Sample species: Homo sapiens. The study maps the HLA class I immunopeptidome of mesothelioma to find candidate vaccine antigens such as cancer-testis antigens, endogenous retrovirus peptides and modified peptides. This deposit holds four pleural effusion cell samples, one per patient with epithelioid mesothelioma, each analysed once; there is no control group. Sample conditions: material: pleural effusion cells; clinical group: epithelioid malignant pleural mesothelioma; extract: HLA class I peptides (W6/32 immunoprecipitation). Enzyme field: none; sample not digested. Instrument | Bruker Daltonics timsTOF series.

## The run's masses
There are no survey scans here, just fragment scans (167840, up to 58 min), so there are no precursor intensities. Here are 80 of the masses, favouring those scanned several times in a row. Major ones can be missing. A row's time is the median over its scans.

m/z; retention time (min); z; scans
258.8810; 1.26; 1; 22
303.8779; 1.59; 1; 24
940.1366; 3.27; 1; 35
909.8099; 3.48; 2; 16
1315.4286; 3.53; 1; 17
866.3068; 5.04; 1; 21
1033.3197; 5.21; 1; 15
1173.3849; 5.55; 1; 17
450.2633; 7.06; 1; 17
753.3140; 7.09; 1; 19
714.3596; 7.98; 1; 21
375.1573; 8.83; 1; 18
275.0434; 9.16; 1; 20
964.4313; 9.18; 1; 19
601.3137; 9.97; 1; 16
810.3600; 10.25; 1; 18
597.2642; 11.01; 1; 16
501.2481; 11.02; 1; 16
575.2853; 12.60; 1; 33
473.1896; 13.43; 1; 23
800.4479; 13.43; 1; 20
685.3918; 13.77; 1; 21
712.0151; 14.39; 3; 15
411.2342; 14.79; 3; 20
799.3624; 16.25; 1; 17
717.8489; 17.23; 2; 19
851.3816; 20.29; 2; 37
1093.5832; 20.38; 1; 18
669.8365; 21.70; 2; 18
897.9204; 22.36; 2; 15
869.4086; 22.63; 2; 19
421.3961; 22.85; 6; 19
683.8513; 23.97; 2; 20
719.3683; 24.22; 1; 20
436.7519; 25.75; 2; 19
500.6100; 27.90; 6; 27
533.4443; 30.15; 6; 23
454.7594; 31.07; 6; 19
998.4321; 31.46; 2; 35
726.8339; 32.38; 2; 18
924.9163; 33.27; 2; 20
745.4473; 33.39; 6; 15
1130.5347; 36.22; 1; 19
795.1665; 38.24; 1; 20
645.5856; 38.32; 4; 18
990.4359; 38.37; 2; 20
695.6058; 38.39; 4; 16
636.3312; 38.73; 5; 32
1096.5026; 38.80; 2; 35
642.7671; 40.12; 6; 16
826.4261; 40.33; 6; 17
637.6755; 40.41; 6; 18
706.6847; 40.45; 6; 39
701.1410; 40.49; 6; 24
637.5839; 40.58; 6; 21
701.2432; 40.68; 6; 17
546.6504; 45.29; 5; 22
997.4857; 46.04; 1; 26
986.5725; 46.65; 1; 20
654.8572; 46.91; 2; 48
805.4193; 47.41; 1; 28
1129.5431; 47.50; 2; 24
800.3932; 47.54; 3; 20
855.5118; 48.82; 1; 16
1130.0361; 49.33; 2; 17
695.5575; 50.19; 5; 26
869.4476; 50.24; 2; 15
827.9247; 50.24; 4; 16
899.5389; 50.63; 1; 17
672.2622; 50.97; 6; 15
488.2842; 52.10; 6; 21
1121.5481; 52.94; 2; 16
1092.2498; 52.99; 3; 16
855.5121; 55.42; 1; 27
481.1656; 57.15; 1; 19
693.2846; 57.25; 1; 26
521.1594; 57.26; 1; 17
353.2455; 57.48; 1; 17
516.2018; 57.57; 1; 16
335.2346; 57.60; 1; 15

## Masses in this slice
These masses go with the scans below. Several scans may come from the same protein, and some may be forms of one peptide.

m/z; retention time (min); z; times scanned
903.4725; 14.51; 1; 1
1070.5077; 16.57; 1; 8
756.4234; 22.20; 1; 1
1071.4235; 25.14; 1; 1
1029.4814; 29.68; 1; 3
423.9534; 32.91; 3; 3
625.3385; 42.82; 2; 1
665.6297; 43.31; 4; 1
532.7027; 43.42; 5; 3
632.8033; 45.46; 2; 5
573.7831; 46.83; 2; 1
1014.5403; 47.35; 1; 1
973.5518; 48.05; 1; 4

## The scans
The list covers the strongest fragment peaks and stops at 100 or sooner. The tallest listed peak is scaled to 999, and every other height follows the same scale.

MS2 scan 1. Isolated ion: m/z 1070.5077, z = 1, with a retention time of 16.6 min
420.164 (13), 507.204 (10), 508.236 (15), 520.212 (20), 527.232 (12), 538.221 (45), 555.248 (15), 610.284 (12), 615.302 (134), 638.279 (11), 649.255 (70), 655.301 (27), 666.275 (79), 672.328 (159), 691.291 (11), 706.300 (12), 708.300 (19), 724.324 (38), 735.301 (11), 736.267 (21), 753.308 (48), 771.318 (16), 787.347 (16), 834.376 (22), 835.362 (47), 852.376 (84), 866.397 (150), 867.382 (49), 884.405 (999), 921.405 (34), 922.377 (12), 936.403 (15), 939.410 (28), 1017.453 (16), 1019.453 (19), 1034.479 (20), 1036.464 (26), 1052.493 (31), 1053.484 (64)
Possible sequences:
  SVPDGPGNQSI 0.99
Fragment annotation:
y6: 615.302
y7: 672.328
y8: 787.347
y9: 884.405
b7: 610.284
b8: 724.324
b9: 852.376
b10: 939.410
y7-NH3: 655.301
y9-H2O: 866.397
y9-NH3: 867.382
b8-H2O: 706.300
b9-H2O: 834.376
b9-NH3: 835.362
b10-H2O: 921.405
b10-NH3: 922.377
precursor-H2O: 1052.493
precursor-NH3: 1053.484
int. PDGPGN: 538.221

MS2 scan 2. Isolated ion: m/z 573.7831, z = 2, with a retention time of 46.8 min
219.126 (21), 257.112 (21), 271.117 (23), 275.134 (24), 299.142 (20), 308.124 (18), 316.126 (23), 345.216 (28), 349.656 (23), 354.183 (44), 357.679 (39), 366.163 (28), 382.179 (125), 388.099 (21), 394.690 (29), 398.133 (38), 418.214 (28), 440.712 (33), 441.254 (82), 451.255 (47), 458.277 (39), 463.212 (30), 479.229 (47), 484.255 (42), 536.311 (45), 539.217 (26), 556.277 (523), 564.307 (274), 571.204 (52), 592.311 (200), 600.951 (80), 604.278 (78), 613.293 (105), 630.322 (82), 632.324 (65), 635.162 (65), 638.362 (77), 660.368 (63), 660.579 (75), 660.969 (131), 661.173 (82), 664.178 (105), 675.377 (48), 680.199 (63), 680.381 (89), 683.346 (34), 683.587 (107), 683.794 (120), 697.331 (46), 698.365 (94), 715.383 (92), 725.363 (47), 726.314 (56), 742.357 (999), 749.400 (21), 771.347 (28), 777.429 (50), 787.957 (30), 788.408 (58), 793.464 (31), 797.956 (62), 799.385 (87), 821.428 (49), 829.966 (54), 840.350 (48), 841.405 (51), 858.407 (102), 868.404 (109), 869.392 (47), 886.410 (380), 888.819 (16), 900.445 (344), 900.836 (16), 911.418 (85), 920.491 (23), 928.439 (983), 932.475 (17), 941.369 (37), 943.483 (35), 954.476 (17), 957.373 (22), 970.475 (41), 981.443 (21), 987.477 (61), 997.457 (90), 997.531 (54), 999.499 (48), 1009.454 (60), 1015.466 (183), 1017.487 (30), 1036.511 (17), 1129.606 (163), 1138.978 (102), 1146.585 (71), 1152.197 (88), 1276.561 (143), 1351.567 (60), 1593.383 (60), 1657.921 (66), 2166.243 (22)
Possible sequences: none found

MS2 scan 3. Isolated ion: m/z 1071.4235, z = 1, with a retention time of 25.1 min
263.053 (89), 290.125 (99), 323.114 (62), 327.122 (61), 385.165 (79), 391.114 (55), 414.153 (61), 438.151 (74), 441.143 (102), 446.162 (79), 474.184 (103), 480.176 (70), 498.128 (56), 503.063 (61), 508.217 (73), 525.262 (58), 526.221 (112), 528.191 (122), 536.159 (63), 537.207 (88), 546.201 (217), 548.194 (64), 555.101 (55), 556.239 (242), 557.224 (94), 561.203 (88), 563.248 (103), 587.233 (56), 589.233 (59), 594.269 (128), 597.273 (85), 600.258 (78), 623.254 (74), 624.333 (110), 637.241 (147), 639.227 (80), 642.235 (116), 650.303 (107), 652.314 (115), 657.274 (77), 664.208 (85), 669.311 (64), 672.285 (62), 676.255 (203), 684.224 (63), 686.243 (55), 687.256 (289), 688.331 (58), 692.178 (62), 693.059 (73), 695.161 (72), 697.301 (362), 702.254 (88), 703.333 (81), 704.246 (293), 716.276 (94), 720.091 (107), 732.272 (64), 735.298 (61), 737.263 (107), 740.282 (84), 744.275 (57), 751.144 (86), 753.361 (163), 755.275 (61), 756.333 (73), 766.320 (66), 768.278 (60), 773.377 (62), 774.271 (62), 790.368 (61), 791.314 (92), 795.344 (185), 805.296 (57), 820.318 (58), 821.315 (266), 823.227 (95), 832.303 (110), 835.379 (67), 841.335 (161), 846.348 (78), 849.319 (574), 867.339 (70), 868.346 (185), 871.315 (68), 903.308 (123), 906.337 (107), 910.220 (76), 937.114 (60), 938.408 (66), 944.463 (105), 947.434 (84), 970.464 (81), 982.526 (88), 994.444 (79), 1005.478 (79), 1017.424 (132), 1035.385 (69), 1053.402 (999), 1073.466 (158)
Possible sequences:
  TEEDAGTYW 0.99
Fragment annotation:
y4: 526.221
y5: 597.273
y7: 841.335
b5: 546.201
b7: 704.246
b8: 867.339
y4-H2O: 508.217
b5-H2O: 528.191
b7-H2O: 686.243
b8-H2O: 849.319
precursor-H2O: 1053.402

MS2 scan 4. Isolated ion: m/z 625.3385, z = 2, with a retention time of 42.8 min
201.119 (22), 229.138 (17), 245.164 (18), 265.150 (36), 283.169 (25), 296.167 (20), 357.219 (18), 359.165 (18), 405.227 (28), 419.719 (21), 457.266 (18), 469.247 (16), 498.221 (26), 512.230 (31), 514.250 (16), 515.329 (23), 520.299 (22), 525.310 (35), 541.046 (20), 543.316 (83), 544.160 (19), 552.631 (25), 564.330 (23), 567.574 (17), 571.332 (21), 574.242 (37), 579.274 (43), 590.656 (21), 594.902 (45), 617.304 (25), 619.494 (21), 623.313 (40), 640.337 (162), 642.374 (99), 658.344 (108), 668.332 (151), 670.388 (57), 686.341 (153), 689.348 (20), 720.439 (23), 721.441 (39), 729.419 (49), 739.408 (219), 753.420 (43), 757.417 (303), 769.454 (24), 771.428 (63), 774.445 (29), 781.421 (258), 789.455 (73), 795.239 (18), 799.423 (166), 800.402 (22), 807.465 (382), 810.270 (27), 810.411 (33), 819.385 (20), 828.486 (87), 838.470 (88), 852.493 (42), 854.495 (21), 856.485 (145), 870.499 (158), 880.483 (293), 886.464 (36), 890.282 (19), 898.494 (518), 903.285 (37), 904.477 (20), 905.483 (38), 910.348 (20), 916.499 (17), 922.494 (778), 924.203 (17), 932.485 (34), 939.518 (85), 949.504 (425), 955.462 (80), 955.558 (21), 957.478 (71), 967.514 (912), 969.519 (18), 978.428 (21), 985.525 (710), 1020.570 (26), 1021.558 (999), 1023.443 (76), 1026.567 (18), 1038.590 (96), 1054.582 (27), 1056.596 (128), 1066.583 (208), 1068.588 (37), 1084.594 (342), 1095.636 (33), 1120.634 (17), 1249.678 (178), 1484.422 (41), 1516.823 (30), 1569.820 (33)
Possible sequences:
  EVVDSRLVSVF 0.99
Fragment annotation:
y2: 265.150
y5: 564.330
y6: 720.439
y7: 807.465
y8: 922.494
y9: 1021.558
y10: 1120.634
b6: 686.341
b7: 799.423
b8: 898.494
b9: 985.525
b10: 1084.594
y7-H2O: 789.455
y8-H2O: 904.477
b5-H2O: 512.230
b6-H2O: 668.332
b7-H2O: 781.421
b8-H2O: 880.483
b9-H2O: 967.514
b10-H2O: 1066.583
a2: 201.119
a6: 658.344
a7: 771.428
a8: 870.499
a10: 1056.596
precursor: 1249.678
int. SRL: 357.219
int. DSR: 359.165

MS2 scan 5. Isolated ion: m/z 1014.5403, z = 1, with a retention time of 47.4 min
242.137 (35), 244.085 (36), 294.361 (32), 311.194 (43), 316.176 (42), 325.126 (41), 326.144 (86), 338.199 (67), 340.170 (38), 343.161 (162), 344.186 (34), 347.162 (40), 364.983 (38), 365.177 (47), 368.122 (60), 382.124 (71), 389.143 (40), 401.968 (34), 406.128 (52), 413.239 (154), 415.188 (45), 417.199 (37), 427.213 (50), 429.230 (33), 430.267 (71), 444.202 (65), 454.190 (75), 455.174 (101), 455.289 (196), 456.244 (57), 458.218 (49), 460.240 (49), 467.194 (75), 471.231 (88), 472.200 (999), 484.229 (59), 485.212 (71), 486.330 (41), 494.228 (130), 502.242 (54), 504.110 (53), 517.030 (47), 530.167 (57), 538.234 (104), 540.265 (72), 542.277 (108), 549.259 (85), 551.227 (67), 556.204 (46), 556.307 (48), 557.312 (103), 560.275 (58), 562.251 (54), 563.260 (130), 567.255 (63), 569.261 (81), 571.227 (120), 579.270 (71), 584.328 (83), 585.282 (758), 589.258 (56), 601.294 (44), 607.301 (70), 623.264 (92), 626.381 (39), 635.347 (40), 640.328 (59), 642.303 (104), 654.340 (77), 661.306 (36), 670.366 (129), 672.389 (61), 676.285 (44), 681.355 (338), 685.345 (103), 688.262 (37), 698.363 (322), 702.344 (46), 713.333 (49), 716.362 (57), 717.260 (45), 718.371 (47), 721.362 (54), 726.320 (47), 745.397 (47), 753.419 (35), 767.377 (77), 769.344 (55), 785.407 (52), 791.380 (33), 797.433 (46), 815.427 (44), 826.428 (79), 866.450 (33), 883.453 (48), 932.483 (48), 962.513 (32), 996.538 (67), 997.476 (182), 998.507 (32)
Possible sequences:
  NEVEILQGL 0.99
Fragment annotation:
y4: 430.267
y6: 672.389
b2: 244.085
b3: 343.161
b4: 472.200
b5: 585.282
b6: 698.363
b7: 826.428
b8: 883.453
y4-NH3: 413.239
b4-H2O: 454.190
b4-NH3: 455.174
b6-NH3: 681.355
a4: 444.202
a6: 670.366
precursor-H2O: 996.538
int. VEIL: 455.289

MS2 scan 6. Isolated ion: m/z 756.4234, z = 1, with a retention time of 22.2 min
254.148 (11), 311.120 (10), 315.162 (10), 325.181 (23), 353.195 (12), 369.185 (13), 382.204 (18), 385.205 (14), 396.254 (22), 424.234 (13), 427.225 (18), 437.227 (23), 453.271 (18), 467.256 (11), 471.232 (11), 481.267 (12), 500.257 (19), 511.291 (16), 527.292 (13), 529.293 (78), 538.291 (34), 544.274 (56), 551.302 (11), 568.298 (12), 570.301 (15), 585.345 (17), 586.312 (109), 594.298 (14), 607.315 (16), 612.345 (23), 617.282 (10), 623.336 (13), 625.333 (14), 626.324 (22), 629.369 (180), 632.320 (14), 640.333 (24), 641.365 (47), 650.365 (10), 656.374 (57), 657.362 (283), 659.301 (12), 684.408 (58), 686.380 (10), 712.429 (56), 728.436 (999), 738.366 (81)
Possible sequences:
  VAGPVGGSL 0.99
Fragment annotation:
y6: 529.293
y7: 586.312
y8: 657.362
b4: 325.181
b5: 424.234
b6: 481.267
b7: 538.291
b8: 625.333
y4-H2O: 315.162
y6-H2O: 511.291
y7-H2O: 568.298
b8-H2O: 607.315
a5: 396.254
a6: 453.271
int. GPV: 254.148

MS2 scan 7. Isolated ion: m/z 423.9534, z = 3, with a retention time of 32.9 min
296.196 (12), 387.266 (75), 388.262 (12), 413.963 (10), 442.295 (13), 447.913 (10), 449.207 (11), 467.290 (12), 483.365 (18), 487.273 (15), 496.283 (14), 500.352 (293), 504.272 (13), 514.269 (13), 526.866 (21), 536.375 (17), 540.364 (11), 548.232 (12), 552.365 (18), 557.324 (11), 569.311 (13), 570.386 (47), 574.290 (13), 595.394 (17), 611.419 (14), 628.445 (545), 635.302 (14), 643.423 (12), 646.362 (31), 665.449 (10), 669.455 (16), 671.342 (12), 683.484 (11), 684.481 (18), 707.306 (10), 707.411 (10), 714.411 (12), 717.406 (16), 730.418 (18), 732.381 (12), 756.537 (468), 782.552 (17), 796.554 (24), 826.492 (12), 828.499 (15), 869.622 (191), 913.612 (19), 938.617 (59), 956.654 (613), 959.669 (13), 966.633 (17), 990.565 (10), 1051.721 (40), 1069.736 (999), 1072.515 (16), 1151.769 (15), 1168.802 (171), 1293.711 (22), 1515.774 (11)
Possible sequences:
  TVISLKKLIVR 0.99
Fragment annotation:
y3: 387.266
y4: 500.352
y5: 628.445
y6: 756.537
y7: 869.622
y8: 956.654
y9: 1069.736
y10: 1168.802
b8 2+: 442.295
y5-NH3: 611.419
y9-H2O: 1051.721
y10-NH3: 1151.769
b3-H2O: 296.196
int. LKKL: 483.365

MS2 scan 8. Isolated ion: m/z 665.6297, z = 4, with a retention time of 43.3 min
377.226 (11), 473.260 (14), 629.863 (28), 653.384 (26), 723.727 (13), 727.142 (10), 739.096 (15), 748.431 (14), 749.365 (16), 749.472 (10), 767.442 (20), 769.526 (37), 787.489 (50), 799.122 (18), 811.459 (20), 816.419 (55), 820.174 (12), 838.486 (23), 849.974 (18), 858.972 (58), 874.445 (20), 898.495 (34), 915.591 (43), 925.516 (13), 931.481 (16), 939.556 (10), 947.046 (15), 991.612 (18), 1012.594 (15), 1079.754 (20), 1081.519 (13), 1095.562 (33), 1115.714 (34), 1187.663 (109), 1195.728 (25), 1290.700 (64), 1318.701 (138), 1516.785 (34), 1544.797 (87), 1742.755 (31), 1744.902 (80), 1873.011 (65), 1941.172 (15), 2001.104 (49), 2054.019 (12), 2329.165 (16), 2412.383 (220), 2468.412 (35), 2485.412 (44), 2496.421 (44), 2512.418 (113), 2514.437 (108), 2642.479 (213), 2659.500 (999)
Possible sequences:
  FRLPRPPPPEMPESLKKKLGLTQ 0.99
Fragment annotation:
y7: 787.489
y8: 915.591
y10: 1115.714
y15 2+: 849.974
y16 2+: 898.495
y17 2+: 947.046
y20 3+: 748.431
y22: 2512.418
b10: 1187.663
b11: 1318.701
b13: 1544.797
b14 2+: 816.419
b15: 1744.902
b16: 1873.011
b17: 2001.104
b21: 2412.383
b22 3+: 838.486
b5-NH3: 653.384
b6-H2O: 749.472
b22-NH3: 2496.421
a11: 1290.700
a13: 1516.785
precursor: 2659.500

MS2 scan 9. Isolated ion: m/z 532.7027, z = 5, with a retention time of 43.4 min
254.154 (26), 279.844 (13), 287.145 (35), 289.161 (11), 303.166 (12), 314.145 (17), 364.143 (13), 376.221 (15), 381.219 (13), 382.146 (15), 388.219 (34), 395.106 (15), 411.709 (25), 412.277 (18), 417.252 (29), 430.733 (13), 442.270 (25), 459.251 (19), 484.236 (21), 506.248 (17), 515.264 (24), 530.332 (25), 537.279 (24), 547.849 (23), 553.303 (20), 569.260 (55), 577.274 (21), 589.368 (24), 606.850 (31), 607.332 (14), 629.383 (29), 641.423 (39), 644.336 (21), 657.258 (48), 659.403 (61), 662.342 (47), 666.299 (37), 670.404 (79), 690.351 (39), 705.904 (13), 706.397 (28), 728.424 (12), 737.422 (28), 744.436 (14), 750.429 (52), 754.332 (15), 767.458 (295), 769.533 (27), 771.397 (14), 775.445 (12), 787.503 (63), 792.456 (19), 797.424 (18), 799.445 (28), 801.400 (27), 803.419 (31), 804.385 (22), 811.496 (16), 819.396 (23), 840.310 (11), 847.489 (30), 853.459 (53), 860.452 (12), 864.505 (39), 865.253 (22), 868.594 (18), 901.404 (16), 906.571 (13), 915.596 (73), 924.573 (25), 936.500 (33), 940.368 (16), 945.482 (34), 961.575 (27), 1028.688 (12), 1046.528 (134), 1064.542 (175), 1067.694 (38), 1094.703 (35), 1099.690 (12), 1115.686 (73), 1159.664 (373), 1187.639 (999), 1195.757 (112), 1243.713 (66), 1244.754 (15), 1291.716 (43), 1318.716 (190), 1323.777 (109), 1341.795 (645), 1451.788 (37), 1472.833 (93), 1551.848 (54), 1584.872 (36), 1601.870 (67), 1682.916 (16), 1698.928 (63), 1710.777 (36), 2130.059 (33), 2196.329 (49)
Same neutral mass as scan 8, at another charge and at about the same time. Shared peaks include scan 8's b10, b11, y7 and y8.
Possible sequences:
  FRLPRPPPPEMPESLKKKLGLTQ 0.99
Fragment annotation:
y6: 659.403
y7: 787.503
y8: 915.596
y9: 1028.688
y10: 1115.686
y11: 1244.754
y12: 1341.795
y13: 1472.833
y14: 1601.870
y15: 1698.928
b3: 417.252
b5: 670.404
b6: 767.458
b7: 864.505
b8: 961.575
b10: 1187.639
b11: 1318.716
y6-H2O: 641.423
y12-H2O: 1323.777
y13-NH3 2+: 728.424
y14-NH3: 1584.872
y14-H2O 2+: 792.456
b2-NH3: 287.145
b6-NH3: 750.429
b7-NH3: 847.489
a10: 1159.664
int. PR: 254.154

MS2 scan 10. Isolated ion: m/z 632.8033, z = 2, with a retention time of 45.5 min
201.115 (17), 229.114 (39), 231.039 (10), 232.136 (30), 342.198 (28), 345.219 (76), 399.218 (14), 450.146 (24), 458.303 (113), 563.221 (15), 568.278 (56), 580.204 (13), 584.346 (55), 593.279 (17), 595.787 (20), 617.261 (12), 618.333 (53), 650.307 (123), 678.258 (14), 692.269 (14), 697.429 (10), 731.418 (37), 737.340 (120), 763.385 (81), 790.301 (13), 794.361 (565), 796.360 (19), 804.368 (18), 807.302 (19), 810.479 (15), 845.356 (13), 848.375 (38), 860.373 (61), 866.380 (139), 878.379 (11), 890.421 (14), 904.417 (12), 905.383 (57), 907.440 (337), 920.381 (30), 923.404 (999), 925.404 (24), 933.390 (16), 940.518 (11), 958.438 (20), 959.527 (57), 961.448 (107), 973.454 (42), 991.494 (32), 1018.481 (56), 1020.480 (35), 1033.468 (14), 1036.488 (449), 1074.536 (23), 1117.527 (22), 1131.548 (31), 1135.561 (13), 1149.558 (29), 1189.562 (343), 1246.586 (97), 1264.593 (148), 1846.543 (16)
Possible sequences: no reliable match

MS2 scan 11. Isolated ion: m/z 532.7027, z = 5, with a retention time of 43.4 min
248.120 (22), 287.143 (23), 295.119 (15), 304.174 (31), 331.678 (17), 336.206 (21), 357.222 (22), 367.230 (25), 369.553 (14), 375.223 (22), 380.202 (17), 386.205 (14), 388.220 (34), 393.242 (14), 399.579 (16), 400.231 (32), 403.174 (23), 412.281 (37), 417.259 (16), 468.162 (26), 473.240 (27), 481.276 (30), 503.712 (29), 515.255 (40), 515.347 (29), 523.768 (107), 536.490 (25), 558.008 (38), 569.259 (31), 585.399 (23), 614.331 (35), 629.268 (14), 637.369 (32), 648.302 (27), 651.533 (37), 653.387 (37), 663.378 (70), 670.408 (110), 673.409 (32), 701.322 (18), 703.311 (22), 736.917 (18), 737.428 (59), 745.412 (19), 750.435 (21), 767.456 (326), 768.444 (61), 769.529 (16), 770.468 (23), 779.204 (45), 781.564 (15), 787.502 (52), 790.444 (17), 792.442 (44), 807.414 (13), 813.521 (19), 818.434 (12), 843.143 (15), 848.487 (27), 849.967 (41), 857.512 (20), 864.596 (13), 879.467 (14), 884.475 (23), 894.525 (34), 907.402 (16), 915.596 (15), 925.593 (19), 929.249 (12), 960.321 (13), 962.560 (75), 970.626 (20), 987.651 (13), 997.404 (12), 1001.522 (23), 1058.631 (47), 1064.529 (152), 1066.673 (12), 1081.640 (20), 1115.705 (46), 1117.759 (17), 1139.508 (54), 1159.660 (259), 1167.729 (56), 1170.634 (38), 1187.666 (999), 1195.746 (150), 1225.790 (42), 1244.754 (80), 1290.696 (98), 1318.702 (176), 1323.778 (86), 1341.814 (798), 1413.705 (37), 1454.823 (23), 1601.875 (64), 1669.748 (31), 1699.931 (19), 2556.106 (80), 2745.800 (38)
The same precursor as scan 9 and at about the same time. Shared peaks include that scan's b6, b11, y7, y8, y10, y11, y12 and y14.
Possible sequences:
  FRLPRPPPPEMPESLKKKLGLTQ 0.99
Fragment annotation:
y2: 248.120
y7: 787.502
y8: 915.596
y10: 1115.705
y11: 1244.754
y12: 1341.814
y13 2+: 736.917
y14: 1601.875
y15 2+: 849.967
b2: 304.174
b3: 417.259
b5: 670.408
b6: 767.456
b8 2+: 481.276
b9: 1058.631
b10: 1187.666
b11: 1318.702
y7-NH3: 770.468
y12-H2O: 1323.778
y13-H2O: 1454.823
y14-H2O 2+: 792.442
b2-NH3: 287.143
b3-NH3: 400.231
b5-NH3: 653.387
b6-NH3: 750.435
b6-H2O 2+: 375.223
b10-NH3: 1170.634
b14-H2O 2+: 807.414
a10: 1159.660
a11: 1290.696

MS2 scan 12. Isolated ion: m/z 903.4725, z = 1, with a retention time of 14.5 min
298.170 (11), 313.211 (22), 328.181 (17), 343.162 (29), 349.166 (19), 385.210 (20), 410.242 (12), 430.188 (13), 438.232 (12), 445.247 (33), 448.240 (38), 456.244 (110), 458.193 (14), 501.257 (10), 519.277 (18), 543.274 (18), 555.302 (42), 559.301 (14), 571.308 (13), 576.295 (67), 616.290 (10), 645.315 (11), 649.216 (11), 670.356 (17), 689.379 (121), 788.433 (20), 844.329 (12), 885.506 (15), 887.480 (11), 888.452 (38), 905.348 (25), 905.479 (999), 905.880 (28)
Possible sequences:
  DVIGAVDSK 0.99
Fragment annotation:
y3: 349.166
y4: 448.240
y5: 519.277
y6: 576.295
y7: 689.379
y8: 788.433
b3: 328.181
b4: 385.210
b5: 456.244
b6: 555.302
b7: 670.356
y5-H2O: 501.257
b5-H2O: 438.232
int. GAVD: 343.162

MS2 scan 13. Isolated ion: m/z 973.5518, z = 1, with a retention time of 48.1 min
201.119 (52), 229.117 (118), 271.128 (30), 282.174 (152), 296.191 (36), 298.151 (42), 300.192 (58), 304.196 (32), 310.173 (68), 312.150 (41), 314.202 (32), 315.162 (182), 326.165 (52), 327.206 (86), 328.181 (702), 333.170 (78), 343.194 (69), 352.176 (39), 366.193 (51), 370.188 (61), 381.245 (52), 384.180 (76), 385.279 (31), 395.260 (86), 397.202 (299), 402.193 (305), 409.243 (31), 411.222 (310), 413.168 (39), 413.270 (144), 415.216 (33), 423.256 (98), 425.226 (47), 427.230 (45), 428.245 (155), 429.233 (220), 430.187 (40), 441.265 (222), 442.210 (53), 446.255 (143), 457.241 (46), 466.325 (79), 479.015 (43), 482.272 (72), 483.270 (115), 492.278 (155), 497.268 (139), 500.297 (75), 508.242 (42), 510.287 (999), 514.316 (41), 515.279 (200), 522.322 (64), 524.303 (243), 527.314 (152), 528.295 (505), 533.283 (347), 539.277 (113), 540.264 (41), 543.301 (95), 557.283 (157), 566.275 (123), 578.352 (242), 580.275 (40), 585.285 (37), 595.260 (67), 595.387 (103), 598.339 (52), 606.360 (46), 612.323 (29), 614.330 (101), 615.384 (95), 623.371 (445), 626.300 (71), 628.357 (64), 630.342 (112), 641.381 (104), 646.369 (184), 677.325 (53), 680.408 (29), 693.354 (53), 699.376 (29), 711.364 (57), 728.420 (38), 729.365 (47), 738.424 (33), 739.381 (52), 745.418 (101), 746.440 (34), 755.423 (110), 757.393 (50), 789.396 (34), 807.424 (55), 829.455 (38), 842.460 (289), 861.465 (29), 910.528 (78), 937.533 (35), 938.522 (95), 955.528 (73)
Possible sequences:
  EVVISINSL 0.99
Fragment annotation:
y3: 333.170
y4: 446.255
y5: 533.283
y6: 646.369
y7: 745.418
b2: 229.117
b3: 328.181
b4: 441.265
b5: 528.295
b6: 641.381
b7: 755.423
b8: 842.460
y3-H2O: 315.162
y4-H2O: 428.245
y4-NH3: 429.233
y5-H2O: 515.279
y6-H2O: 628.357
y7-NH3: 728.420
b4-H2O: 423.256
b5-H2O: 510.287
b6-H2O: 623.371
a2: 201.119
a3: 300.192
a4: 413.270
a5: 500.297
precursor-H2O: 955.528
int. ISI-H2O: 296.191
int. ISI: 314.202
int. SINS: 402.193

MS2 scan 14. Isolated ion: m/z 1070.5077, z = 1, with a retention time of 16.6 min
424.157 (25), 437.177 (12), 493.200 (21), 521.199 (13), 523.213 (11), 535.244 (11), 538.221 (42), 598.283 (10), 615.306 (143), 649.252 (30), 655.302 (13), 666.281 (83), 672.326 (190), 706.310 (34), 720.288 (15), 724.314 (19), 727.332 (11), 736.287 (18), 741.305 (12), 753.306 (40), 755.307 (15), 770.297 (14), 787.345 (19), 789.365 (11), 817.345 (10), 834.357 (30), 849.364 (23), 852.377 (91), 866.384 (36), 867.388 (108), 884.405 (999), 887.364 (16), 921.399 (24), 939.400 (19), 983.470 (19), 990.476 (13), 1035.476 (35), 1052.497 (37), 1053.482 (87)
Same precursor as scan 1 and at about the same time. Recurring here: scan 1's b8, b9, b10, y6, y7, y8 and y9.
Possible sequences:
  SVPDGPGNQSI 0.99
Fragment annotation:
y6: 615.306
y7: 672.326
y8: 787.345
y9: 884.405
y10: 983.470
b8: 724.314
b9: 852.377
b10: 939.400
y6-NH3: 598.283
y7-NH3: 655.302
y9-H2O: 866.384
y9-NH3: 867.388
b6-H2O: 535.244
b8-H2O: 706.310
b9-H2O: 834.357
b10-H2O: 921.399
precursor-H2O: 1052.497
precursor-NH3: 1053.482
int. PDGPGN: 538.221

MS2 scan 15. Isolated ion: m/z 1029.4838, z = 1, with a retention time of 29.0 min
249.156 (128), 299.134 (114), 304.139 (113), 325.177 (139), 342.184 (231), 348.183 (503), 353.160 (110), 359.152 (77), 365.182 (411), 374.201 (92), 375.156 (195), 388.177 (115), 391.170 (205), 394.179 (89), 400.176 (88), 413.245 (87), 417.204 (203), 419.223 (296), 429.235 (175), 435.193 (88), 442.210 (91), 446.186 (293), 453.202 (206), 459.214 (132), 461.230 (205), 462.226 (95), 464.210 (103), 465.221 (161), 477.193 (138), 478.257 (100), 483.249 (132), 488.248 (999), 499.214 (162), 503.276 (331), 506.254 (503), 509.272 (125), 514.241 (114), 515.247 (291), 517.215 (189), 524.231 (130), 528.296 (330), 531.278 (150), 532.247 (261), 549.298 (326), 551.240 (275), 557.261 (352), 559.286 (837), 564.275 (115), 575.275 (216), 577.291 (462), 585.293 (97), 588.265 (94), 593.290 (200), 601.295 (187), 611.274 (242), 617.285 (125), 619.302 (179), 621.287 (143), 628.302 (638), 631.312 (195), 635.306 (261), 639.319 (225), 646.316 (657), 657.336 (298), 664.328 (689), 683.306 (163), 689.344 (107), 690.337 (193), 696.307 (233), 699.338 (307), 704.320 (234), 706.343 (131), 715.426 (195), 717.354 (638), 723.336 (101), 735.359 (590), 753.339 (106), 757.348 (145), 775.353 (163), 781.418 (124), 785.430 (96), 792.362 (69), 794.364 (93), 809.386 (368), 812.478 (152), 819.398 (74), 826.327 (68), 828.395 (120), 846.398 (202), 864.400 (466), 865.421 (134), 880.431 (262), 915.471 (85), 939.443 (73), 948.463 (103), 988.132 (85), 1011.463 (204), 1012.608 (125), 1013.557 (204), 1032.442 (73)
Possible sequences:
  YLAASASAEF 0.99
Fragment annotation:
y4: 453.202
y5: 524.231
y6: 611.274
y8: 753.339
b3: 348.183
b4: 419.223
b5: 506.254
b6: 577.291
b7: 664.328
b8: 735.359
b9: 864.400
b5-H2O: 488.248
b6-H2O: 559.286
b7-H2O: 646.316
b8-H2O: 717.354
b9-H2O: 846.398
a2: 249.156
a5: 478.257
a6: 549.298
precursor-H2O: 1011.463
int. ASAE: 359.152

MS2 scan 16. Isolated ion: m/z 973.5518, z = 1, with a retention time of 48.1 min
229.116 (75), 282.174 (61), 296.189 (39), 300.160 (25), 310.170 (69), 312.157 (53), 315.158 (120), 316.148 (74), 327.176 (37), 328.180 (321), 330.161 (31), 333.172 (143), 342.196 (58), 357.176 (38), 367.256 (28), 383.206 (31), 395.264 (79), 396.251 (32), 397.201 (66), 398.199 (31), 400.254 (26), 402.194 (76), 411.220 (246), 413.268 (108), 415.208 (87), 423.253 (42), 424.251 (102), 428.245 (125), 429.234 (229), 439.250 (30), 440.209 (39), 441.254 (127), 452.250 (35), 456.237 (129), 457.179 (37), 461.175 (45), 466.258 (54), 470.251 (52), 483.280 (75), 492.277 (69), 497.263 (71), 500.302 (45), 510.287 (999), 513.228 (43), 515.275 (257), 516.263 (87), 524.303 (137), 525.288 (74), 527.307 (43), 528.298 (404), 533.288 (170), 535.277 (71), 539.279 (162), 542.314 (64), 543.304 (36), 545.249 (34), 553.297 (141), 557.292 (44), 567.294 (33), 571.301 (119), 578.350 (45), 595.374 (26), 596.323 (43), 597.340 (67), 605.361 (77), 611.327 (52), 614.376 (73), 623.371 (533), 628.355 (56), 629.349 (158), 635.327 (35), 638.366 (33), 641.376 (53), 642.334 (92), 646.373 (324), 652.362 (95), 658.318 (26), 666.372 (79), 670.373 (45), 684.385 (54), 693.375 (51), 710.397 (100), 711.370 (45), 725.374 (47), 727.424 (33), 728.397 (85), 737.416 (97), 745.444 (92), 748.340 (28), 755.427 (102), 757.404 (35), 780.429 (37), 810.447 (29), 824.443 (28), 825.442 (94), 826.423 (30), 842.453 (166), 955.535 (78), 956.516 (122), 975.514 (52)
Same precursor as scan 13 and at about the same time. Shared peaks include that scan's b4, b5, b6, b7, b8, y3, y5 and y6.
Possible sequences:
  EVVISINSL 0.99
Fragment annotation:
y3: 333.172
y5: 533.288
y6: 646.373
y7: 745.444
b2: 229.116
b3: 328.180
b4: 441.254
b5: 528.298
b6: 641.376
b7: 755.427
b8: 842.453
y3-H2O: 315.158
y4-H2O: 428.245
y4-NH3: 429.234
y5-H2O: 515.275
y5-NH3: 516.263
y6-H2O: 628.355
y6-NH3: 629.349
y7-H2O: 727.424
y7-NH3: 728.397
b4-H2O: 423.253
b5-H2O: 510.287
b6-H2O: 623.371
b7-H2O: 737.416
b8-H2O: 824.443
b8-NH3: 825.442
a4: 413.268
a5: 500.302
precursor-H2O: 955.535
precursor-NH3: 956.516
int. SINS: 402.194

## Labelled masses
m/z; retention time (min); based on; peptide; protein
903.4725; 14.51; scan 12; DVIGAVDSK; AKAP13
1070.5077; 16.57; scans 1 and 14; SVPDGPGNQSI; HECW1
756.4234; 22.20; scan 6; VAGPVGGSL; CD300C (or a close relative)
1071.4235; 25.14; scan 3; TEEDAGTYW; CD300C (or a close relative)
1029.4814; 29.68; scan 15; YLAASASAEF; SLC25A3
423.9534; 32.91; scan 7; TVISLKKLIVR; AKAP13
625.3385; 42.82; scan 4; EVVDSRLVSVF; HECW1
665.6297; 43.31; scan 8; FRLPRPPPPEMPESLKKKLGLTQ; SLC25A3
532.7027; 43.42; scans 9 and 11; FRLPRPPPPEMPESLKKKLGLTQ; SLC25A3
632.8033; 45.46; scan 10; unassigned; -
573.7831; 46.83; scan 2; unassigned; -
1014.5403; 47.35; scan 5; NEVEILQGL; AKAP13
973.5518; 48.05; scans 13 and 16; EVVISINSL; GANC

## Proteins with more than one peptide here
- Scans 1, 4 and 14: 2 peptides of E3 ubiquitin-protein ligase HECW1 (HECW1, Q76N89). These scans cover residues 400-410 and 1465-1475 of its 1606 residues.
- Scans 3 and 6: 2 peptides of CMRF35-like molecule 6 (CD300C, Q08708). These scans cover residues 31-39 and 101-109 of its 224 residues. Each could also come from a close relative.
- Scans 5, 7 and 12: 3 peptides of A-kinase anchor protein 13 (AKAP13, Q12802). These scans cover residues 2183-2191, 2279-2289 and 2426-2434 of its 2813 residues.
- Scans 8, 9, 11 and 15: 2 peptides of Solute carrier family 25 member 3 (SLC25A3, Q00325). These scans cover residues 165-174 and 340-362 of its 362 residues.